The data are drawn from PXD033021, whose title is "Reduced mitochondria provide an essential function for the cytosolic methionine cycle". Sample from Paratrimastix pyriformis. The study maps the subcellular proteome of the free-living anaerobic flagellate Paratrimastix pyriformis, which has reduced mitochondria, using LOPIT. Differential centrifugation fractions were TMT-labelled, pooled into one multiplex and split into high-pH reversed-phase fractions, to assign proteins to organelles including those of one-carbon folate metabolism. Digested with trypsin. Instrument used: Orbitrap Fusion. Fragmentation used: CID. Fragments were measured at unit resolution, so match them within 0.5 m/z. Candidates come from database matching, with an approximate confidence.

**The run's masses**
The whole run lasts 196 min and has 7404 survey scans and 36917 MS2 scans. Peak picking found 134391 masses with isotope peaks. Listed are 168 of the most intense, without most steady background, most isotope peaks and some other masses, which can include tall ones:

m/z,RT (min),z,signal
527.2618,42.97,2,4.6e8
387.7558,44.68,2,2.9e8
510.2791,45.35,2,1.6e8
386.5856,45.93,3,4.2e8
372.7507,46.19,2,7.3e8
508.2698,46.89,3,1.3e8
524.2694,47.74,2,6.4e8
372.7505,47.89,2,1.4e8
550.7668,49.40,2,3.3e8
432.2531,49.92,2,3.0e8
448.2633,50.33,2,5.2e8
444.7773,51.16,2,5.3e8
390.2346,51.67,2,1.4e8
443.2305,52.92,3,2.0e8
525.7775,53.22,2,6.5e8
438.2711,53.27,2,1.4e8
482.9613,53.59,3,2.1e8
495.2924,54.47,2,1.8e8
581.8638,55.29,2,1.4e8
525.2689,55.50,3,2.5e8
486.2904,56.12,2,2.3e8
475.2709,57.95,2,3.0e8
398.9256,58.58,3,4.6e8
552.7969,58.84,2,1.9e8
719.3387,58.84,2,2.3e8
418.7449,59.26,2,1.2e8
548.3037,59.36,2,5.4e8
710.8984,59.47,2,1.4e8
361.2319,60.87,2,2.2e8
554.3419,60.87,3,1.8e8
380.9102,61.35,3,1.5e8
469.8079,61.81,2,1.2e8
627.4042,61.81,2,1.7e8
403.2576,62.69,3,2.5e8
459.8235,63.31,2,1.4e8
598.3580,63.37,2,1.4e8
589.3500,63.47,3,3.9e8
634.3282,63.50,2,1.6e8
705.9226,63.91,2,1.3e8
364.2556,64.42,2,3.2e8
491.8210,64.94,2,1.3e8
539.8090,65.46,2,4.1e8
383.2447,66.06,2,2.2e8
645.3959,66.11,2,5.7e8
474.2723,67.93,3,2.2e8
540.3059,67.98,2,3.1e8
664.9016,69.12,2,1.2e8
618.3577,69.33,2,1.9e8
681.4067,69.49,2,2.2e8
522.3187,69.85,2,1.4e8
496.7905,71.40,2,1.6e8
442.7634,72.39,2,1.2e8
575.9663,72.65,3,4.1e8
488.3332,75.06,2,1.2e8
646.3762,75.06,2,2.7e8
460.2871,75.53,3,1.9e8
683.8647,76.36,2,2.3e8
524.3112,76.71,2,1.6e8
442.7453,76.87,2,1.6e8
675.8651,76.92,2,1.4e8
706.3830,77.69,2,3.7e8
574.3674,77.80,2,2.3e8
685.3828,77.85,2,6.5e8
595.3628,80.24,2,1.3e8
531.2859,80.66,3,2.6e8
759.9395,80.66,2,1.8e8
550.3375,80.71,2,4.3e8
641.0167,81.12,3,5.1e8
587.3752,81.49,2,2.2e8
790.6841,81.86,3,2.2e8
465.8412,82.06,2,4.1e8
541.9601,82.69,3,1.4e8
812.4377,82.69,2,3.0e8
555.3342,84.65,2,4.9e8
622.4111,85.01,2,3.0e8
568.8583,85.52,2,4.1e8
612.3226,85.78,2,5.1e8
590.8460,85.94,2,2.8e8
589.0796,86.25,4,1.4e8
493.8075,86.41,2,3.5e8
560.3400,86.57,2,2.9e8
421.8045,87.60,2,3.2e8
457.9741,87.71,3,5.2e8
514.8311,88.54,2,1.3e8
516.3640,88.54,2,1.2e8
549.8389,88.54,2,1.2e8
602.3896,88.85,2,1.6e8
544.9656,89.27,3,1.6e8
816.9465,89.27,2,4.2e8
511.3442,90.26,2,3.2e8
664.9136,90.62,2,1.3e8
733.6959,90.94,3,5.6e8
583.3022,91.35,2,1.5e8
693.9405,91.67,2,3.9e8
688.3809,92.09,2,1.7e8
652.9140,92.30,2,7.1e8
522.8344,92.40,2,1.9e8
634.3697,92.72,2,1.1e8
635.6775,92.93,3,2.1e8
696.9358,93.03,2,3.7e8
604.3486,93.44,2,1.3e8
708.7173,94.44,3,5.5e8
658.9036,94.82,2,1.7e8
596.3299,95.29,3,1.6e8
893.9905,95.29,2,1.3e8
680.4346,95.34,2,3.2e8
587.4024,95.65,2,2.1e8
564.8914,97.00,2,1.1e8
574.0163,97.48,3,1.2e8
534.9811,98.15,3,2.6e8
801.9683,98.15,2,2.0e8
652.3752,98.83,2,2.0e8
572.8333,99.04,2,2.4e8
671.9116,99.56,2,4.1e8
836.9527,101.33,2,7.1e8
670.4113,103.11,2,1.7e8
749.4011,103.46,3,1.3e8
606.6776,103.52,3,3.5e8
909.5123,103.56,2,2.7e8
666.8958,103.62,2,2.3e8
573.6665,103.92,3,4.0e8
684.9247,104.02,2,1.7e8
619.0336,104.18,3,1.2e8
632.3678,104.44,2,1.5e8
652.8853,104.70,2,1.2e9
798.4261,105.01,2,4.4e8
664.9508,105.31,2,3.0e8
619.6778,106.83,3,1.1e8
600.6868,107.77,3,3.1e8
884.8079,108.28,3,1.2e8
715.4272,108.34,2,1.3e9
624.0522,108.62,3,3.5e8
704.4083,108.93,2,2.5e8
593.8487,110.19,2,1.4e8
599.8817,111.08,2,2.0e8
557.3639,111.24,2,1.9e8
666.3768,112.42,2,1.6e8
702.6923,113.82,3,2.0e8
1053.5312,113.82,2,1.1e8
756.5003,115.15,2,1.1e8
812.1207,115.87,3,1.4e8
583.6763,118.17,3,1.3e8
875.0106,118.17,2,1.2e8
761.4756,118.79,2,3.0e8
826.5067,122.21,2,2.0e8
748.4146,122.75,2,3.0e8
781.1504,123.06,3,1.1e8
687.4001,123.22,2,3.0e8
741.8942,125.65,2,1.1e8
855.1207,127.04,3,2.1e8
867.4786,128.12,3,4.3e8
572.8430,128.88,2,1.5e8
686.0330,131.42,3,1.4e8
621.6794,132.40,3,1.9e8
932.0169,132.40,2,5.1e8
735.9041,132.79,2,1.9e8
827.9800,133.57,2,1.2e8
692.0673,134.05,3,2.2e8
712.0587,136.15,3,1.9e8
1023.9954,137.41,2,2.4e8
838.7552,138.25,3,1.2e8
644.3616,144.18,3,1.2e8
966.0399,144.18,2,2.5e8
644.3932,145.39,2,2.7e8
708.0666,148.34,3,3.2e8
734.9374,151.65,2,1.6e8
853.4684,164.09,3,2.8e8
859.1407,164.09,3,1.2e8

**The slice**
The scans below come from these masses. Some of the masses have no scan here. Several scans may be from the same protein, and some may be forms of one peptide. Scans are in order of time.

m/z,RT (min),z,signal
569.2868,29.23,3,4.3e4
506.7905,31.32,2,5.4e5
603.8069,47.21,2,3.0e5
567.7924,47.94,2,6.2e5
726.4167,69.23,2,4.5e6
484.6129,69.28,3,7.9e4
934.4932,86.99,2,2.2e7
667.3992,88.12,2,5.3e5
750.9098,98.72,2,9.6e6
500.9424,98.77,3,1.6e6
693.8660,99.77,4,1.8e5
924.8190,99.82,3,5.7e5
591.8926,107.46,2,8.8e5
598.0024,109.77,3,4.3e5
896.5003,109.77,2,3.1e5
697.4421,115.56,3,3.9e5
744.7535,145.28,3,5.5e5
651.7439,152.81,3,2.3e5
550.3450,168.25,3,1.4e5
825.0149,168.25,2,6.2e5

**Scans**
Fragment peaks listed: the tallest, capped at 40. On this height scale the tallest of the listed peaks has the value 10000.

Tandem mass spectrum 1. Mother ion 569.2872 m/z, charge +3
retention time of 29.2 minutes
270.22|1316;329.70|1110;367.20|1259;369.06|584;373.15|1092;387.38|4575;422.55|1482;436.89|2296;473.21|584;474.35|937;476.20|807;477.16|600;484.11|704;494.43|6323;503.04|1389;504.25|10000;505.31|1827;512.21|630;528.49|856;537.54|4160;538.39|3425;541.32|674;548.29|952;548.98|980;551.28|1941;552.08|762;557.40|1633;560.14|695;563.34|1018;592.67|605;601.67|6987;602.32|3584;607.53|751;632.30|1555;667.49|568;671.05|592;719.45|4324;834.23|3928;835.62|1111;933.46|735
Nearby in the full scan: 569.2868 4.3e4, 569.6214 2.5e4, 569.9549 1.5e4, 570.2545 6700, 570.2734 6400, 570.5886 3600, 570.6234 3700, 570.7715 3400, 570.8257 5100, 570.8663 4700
Peaks accounted for: y3 (373.15), y4 (474.35), y6 (632.30), y7 (719.45), y8 (834.23), y9 (933.46), y12(2+) (601.67), b1 (367.20), b2 (504.25), b4(2+) (329.70), b5(2+) (387.38), b6(2+) (436.89), b7(2+) (494.43), b8(2+) (537.54), b11(2+) (667.49), y12-H2O(2+) (592.67), a2 (476.20), b9-H2O(2+) or y5-H2O (557.40), prec-H2O(3+) (563.34), b2 M+1 (505.31)
What it could be: {"[TMT6plex]-HHPGDVDSGTTPTR": "high"}

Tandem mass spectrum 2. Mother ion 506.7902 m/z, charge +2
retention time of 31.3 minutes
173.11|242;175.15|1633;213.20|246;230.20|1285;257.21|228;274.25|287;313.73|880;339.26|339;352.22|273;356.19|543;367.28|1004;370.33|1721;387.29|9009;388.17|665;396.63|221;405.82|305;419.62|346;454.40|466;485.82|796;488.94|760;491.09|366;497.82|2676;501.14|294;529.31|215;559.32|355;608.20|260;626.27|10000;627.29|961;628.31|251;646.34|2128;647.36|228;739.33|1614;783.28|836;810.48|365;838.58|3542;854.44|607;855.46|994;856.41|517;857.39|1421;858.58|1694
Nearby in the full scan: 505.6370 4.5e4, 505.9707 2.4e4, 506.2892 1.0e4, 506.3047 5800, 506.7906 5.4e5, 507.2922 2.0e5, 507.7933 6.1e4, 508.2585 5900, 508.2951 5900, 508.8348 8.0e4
Peaks accounted for: y1 (175.15), y2 (274.25), y3 (387.29), y5 (559.32), y6 (646.34), b1 (367.28), b2 (454.40), b4 (626.27), b4(2+) (313.73), b5 (739.33), b6 (838.58), y2-NH3 (257.21), a1 (339.26), a6 (810.48), b5(2+) or y3-NH3 (370.33), prec-H2O(2+) (497.82), y3 M+1 (388.17), b4 M+1 (627.29), y6 M+1 (647.36)
What it could be: {"[TMT6plex]-HSGDLVR": "high"}

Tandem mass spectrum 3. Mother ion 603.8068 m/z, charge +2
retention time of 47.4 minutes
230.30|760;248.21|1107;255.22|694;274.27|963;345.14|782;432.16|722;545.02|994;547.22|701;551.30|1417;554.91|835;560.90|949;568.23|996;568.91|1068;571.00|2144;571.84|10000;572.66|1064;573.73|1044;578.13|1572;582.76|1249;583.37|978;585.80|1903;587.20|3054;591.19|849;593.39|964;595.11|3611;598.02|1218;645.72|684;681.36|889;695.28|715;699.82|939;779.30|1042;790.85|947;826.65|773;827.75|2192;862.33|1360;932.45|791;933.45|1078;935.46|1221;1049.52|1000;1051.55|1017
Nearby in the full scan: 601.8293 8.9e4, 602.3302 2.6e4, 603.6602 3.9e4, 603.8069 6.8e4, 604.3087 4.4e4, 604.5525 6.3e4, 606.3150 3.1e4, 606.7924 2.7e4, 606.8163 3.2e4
Peaks accounted for: no assignments
What it could be: no confident match

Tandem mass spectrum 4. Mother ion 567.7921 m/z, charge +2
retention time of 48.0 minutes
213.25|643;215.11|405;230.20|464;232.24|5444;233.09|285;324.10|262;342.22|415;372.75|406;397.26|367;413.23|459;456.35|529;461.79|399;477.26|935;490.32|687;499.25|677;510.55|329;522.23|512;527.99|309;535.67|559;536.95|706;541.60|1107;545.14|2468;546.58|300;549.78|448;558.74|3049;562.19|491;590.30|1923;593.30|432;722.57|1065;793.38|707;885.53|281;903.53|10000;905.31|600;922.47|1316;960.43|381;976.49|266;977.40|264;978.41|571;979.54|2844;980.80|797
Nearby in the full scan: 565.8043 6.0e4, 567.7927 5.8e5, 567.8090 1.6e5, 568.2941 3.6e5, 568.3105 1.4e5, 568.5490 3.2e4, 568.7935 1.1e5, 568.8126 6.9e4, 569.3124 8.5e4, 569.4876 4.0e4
Peaks accounted for: y2 (232.24), y5 (545.14), b2 (477.26), b3 (590.30), b6 (903.53), b7 (960.43), y2-NH3 (215.11), b6-H2O (885.53), prec-H2O(2+) (558.74)
What it could be: {"[TMT6plex]-SC[Carbamidomethyl]IPTDGR": "medium"}

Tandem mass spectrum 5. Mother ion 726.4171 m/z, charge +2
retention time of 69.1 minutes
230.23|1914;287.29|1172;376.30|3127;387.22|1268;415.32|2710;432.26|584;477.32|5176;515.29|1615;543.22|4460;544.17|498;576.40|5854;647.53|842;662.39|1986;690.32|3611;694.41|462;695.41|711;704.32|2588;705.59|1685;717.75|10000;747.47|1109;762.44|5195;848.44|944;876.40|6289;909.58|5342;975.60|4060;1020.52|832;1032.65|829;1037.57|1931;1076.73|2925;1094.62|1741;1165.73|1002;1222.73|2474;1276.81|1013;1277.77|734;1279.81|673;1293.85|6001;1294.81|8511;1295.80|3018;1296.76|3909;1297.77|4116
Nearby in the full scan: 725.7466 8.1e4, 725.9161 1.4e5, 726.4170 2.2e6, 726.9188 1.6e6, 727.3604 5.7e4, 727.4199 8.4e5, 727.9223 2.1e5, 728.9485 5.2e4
Peaks accounted for: y1 (376.30), y2 (477.32), y3 (576.40), y4 (705.59), y5 (762.44), y6 (909.58), y7 (1037.57), y8 (1165.73), b1 (287.29), b2 (415.32), b3 (543.22), b4 (690.32), b5 (747.47), b6 (876.40), b7 (975.60), b8 (1076.73), y7-NH3 (1020.52), a2 (387.22), a3 (515.29), a4 (662.39), a6 (848.44), prec-H2O(2+) (717.75), b3 M+1 (544.17)
What it could be: {"[TMT6plex]-GQQFGEVTK[TMT6plex]": "high"}

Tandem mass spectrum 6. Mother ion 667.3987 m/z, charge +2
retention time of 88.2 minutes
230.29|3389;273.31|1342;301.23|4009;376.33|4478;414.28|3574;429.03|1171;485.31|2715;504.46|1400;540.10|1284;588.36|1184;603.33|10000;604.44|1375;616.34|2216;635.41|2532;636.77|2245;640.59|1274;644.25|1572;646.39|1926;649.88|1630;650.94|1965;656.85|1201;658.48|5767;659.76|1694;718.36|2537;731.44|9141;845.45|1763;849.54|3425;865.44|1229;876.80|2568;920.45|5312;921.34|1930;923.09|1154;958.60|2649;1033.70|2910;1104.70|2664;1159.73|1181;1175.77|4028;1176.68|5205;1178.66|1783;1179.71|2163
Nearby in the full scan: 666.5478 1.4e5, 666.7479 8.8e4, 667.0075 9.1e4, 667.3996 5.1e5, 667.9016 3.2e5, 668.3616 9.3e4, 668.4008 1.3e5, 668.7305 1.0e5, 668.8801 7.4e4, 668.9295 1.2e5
Peaks accounted for: y1 (376.33), y3 (603.33), y4 (718.36), y5 (849.54), y6 (920.45), y7 (1033.70), b1 (301.23), b2 (414.28), b3 (485.31), b4 (616.34), b5 (731.44), b6 (845.45), b7 (958.60), a1 (273.31), a4 (588.36), prec-H2O(2+) (658.48), y3 M+1 (604.44), y6 M+1 (921.34)
What it could be: {"[TMT6plex]-AIAMDNIK[TMT6plex]": "high"}

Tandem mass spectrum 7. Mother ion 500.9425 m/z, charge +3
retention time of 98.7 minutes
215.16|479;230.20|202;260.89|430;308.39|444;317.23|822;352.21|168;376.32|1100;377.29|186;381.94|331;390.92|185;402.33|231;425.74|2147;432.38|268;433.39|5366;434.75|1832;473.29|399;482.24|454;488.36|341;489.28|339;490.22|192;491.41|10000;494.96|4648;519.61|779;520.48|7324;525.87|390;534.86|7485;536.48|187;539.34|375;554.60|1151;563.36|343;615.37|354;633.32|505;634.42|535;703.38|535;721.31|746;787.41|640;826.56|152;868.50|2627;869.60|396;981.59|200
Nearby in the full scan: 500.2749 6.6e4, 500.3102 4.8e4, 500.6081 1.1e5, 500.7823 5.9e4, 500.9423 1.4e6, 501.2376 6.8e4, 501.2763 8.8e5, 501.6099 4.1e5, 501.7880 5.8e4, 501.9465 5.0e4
Peaks accounted for: y1 (376.32), y2 (433.39), y3 (520.48), y3(2+) (260.89), y4(2+) (317.23), b4 (634.42), b5 (721.31), b6 (868.50), b7 (981.59), b7(2+) (491.41), b8(2+) (534.86), y5-H2O(2+) (381.94), b5-H2O (703.38), b8-H2O(2+) (525.87), b9-H2O(2+) (554.60), b6(2+) or y6(2+) (434.75), prec-H2O(3+) (494.96), y1 M+1 (377.29), b6 M+1 (869.60)
What it could be: {"[TMT6plex]-ESGMSFLSGK[TMT6plex]": "high"}

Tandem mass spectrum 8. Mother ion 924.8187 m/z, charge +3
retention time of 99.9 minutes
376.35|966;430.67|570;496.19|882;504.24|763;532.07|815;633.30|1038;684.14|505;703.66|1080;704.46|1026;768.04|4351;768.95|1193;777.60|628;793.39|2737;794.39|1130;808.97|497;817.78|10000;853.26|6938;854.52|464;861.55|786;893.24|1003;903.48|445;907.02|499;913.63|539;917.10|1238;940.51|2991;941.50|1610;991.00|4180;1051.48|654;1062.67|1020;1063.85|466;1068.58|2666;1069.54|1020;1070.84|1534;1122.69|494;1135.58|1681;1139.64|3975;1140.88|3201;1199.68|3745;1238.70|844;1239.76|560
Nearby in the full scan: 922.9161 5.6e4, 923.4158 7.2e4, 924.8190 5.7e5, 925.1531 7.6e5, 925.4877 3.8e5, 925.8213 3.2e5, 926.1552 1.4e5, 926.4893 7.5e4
Peaks accounted for: y1 (376.35), y2 (504.24), y3 (633.30), y4 (793.39), y5 (940.51), y6 (1068.58), y7 (1139.64), y8 (1238.70), y9(2+) (684.14), b2 (496.19), b5 (777.60), b8 (1062.67), b8(2+) (532.07), b12(2+) (768.04), b13(2+) (817.78), b14(2+) (853.26), b15(2+) (917.10), b16(2+) (991.00), b17(2+) (1070.84), y6-NH3 (1051.48), y7-NH3 (1122.69), y13-H2O(2+) (903.48), b6-NH3 (861.55), y4 M+1 (794.39), y5 M+1 (941.50), b8 M+1 (1063.85), y6 M+1 (1069.54), y8 M+1 (1239.76)
What it could be: {"[TMT6plex]-EHPALTALSQEQVAQFC[Carbamidomethyl]EQK[TMT6plex]": "high"}

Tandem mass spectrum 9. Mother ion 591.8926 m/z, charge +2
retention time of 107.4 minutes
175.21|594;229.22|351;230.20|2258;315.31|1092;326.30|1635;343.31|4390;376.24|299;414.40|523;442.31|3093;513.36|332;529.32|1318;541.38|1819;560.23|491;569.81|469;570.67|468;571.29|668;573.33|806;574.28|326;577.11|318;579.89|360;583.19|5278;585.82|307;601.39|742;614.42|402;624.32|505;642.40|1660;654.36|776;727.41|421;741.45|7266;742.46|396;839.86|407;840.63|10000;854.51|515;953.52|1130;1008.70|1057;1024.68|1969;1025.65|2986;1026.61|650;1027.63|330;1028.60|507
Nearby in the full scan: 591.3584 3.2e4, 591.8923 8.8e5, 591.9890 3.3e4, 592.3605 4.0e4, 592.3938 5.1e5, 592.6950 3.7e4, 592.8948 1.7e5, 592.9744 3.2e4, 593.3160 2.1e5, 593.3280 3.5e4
Peaks accounted for: y1 (175.21), y5 (541.38), y6 (654.36), y7 (741.45), b3 (529.32), b4 (642.40), b8 (1008.70), y2-NH3 (229.22), y3-NH3 (326.30), b4-H2O (624.32), a1 (315.31), a2 (414.40), a4 (614.42), y3 or b1 (343.31), y4 or b2 (442.31), y8 or b6 (840.63), prec-H2O(2+) (583.19), y7 M+1 (742.46)
What it could be: {"[TMT6plex]-LVSIVVPAR": "high"}

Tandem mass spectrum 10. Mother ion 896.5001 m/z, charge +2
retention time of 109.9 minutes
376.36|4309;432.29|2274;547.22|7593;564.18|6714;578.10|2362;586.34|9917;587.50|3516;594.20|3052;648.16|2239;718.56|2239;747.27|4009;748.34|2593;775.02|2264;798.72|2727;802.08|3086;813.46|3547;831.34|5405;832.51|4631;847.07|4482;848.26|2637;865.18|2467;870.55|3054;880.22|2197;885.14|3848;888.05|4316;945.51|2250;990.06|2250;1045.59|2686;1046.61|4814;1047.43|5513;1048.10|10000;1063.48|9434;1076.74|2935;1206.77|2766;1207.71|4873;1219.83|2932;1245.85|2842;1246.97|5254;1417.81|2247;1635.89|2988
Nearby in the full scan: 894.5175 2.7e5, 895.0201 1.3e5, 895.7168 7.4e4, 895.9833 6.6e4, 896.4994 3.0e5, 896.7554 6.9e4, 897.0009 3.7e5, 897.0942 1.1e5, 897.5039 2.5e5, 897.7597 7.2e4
Peaks accounted for: y1 (376.36), y3 (586.34), y6 (831.34), y8 (1045.59), y10 (1245.85), b2 (432.29), b3 (547.22), b4 (648.16), b5 (747.27), b10 (1206.77), y3 M+1 (587.50)
What it could be: {"[TMT6plex]-SDDTVTLGGMPIK[TMT6plex]": "high"}

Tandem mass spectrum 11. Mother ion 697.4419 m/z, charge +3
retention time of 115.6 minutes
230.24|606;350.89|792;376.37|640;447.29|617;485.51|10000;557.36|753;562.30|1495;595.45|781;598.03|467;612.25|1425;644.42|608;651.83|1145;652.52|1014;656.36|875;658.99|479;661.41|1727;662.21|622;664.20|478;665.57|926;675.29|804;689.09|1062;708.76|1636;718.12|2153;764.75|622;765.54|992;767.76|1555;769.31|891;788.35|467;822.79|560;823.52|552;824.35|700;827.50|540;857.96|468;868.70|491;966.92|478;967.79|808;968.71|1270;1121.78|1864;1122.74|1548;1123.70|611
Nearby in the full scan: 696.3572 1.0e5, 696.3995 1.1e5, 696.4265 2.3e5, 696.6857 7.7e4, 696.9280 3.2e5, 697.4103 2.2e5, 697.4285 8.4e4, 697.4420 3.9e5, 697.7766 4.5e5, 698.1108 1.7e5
Peaks accounted for: y5 (557.36), y6 (656.36), y7 (769.31), y8 (868.70), y9 (967.79), y11 (1121.78), b2(2+) (350.89), b5(2+) (485.51), b7(2+) (562.30), b8(2+) (612.25), b9(2+) (661.41), b10(2+) (718.12), b11(2+) (767.76), b12(2+) (824.35), b9-H2O(2+) (652.52), y11 M+1 (1122.74)
What it could be: {"[TMT6plex]-LK[TMT6plex]PGDGPVVLVLAPTR": "high"}

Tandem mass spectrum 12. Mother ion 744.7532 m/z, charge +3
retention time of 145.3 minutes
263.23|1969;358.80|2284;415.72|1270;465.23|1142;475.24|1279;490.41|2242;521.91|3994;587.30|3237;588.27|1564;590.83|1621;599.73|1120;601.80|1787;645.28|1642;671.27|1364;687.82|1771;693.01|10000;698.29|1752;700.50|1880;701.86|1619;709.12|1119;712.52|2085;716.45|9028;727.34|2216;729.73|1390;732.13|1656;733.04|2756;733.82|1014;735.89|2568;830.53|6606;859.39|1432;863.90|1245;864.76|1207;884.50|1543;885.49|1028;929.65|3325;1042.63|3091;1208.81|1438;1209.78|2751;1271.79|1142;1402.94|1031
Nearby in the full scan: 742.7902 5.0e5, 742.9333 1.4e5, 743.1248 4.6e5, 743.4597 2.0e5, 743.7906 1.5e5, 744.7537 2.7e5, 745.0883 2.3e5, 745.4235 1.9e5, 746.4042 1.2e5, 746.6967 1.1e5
Peaks accounted for: y2 (490.41), y4 (716.45), y4(2+) (358.80), y5 (830.53), y5(2+) (415.72), b6 (929.65), b7 (1042.63), b7(2+) (521.91), b8(2+) (601.80), b9(2+) (645.28), b10 (1402.94), b10(2+) (701.86), b9-H2O (1271.79), b10-H2O(2+) (693.01)
What it could be: {"[TMT6plex]-LVSTLWIC[Carbamidomethyl]SINPENK[TMT6plex]": "fairly high"}

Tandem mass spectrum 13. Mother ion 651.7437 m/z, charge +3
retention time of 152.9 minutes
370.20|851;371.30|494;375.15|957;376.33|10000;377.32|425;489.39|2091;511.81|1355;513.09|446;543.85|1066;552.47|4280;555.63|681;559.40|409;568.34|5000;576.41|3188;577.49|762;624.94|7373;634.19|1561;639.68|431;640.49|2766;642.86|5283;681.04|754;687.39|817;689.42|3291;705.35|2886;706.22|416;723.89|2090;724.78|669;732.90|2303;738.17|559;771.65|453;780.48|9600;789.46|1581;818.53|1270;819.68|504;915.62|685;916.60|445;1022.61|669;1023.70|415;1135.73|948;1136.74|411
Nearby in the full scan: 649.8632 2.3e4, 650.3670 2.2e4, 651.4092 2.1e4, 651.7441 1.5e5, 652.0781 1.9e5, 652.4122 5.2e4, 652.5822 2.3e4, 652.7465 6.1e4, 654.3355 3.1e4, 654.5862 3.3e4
Peaks accounted for: y1 (376.33), y2 (489.39), y3 (576.41), y5 (818.53), b4 (640.49), b9 (1022.61), b9(2+) (511.81), b10 (1135.73), b10(2+) (568.34), b11(2+) (624.94), b12(2+) (689.42), b13(2+) (732.90), b14(2+) (789.46), y4-H2O (687.39), b13-H2O(2+) (723.89), b14-H2O(2+) (780.48), y1 M+1 (377.32), y3 M+1 (577.49), y5 M+1 (819.68), b9 M+1 (1023.70), b10 M+1 (1136.74)
What it could be: {"[TMT6plex]-LLALPNGGGLLESLK[TMT6plex]": "high"}

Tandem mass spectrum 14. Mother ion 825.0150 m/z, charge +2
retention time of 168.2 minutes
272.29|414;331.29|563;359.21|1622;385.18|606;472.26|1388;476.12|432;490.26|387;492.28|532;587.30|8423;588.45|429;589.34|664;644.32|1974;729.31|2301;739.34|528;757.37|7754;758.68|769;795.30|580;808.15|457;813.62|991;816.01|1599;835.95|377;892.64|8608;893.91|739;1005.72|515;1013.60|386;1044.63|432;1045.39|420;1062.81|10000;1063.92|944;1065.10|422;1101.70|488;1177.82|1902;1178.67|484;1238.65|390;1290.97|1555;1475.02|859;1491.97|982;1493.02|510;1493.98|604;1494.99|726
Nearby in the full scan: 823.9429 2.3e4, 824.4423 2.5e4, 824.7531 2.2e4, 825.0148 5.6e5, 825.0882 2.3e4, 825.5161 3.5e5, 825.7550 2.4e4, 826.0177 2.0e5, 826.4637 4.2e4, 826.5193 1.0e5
Peaks accounted for: y8 (892.64), y9 (1005.72), y10 (1062.81), y11(2+) (589.34), y12 (1290.97), b1 (359.21), b3 (587.30), b4 (644.32), b5 (757.37), b12 (1475.02), y10-H2O (1044.63), b5-H2O (739.34), a1 (331.29), a5 (729.31), b2 or y4 (472.26), y11 or b9 (1177.82), prec-H2O(2+) (816.01), b3 M+1 (588.45), y10 M+1 (1063.92)
What it could be: {"[TMT6plex]-ELDGLPPLIALLR": "high"}

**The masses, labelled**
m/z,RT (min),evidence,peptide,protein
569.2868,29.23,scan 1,[TMT6plex]-HHPGDVDSGTTPTR,Uncharacterized protein (A0ABQ8UNG0)
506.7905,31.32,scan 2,[TMT6plex]-HSGDLVR,RNA helicase (A0ABQ8UH38)
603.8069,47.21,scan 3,unknown,-
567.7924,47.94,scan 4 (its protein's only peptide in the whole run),[TMT6plex]-SC[Carbamidomethyl]IPTDGR (uncertain),"Programmed cell death protein 2 C-terminal domain-containing protein (A0ABQ8U1T6), if the peptide is right (rests on one peptide)"
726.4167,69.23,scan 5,[TMT6plex]-GQQFGEVTK[TMT6plex],Cathepsin D (A0ABQ8US88)
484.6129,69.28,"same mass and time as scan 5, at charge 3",[TMT6plex]-GQQFGEVTK[TMT6plex],Cathepsin D (A0ABQ8US88)
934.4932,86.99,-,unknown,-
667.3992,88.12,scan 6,[TMT6plex]-AIAMDNIK[TMT6plex],Cathepsin D (A0ABQ8US88)
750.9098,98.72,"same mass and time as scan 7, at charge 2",[TMT6plex]-ESGMSFLSGK[TMT6plex],Cathepsin D (A0ABQ8US88)
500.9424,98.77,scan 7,[TMT6plex]-ESGMSFLSGK[TMT6plex],Cathepsin D (A0ABQ8US88)
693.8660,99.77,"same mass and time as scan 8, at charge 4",[TMT6plex]-EHPALTALSQEQVAQFC[Carbamidomethyl]EQK[TMT6plex],RNA helicase (A0ABQ8UH38)
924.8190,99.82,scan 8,[TMT6plex]-EHPALTALSQEQVAQFC[Carbamidomethyl]EQK[TMT6plex],RNA helicase (A0ABQ8UH38)
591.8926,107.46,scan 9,[TMT6plex]-LVSIVVPAR,Uncharacterized protein (A0ABQ8UNG0)
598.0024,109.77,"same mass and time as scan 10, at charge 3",[TMT6plex]-SDDTVTLGGMPIK[TMT6plex],Cathepsin D (A0ABQ8US88)
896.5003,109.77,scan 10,[TMT6plex]-SDDTVTLGGMPIK[TMT6plex],Cathepsin D (A0ABQ8US88)
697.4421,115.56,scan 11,[TMT6plex]-LK[TMT6plex]PGDGPVVLVLAPTR,RNA helicase (A0ABQ8UH38)
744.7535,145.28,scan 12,[TMT6plex]-LVSTLWIC[Carbamidomethyl]SINPENK[TMT6plex],Vacuolar protein 8 (A0ABQ8UMI9)
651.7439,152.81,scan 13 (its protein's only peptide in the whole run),[TMT6plex]-LLALPNGGGLLESLK[TMT6plex],Uncharacterized protein (A0ABQ8UDJ5) (rests on one peptide)
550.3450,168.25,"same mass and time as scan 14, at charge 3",[TMT6plex]-ELDGLPPLIALLR,Vacuolar protein 8 (A0ABQ8UMI9)
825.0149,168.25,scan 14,[TMT6plex]-ELDGLPPLIALLR,Vacuolar protein 8 (A0ABQ8UMI9)

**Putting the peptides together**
- Scans 1 and 9: 2 peptides of Uncharacterized protein (PAPYR_4775, A0ABQ8UNG0). These scans cover residues 555-568 and 836-844 of its 902 residues.
- Scans 2, 8 and 11: 3 peptides of RNA helicase (PAPYR_6959, A0ABQ8UH38). These scans cover residues 361-380, 462-477 and 759-765 of its 838 residues.
- Scans 5, 6, 7 and 10: 4 peptides of Cathepsin D (PAPYR_3404, A0ABQ8US88). These scans cover residues 1430-1461 and 1533-1540 of its 1668 residues.
- Scans 12 and 14: 2 peptides of Vacuolar protein 8 (PAPYR_4553, A0ABQ8UMI9). These scans cover residues 496-508 and 600-614 of its 940 residues.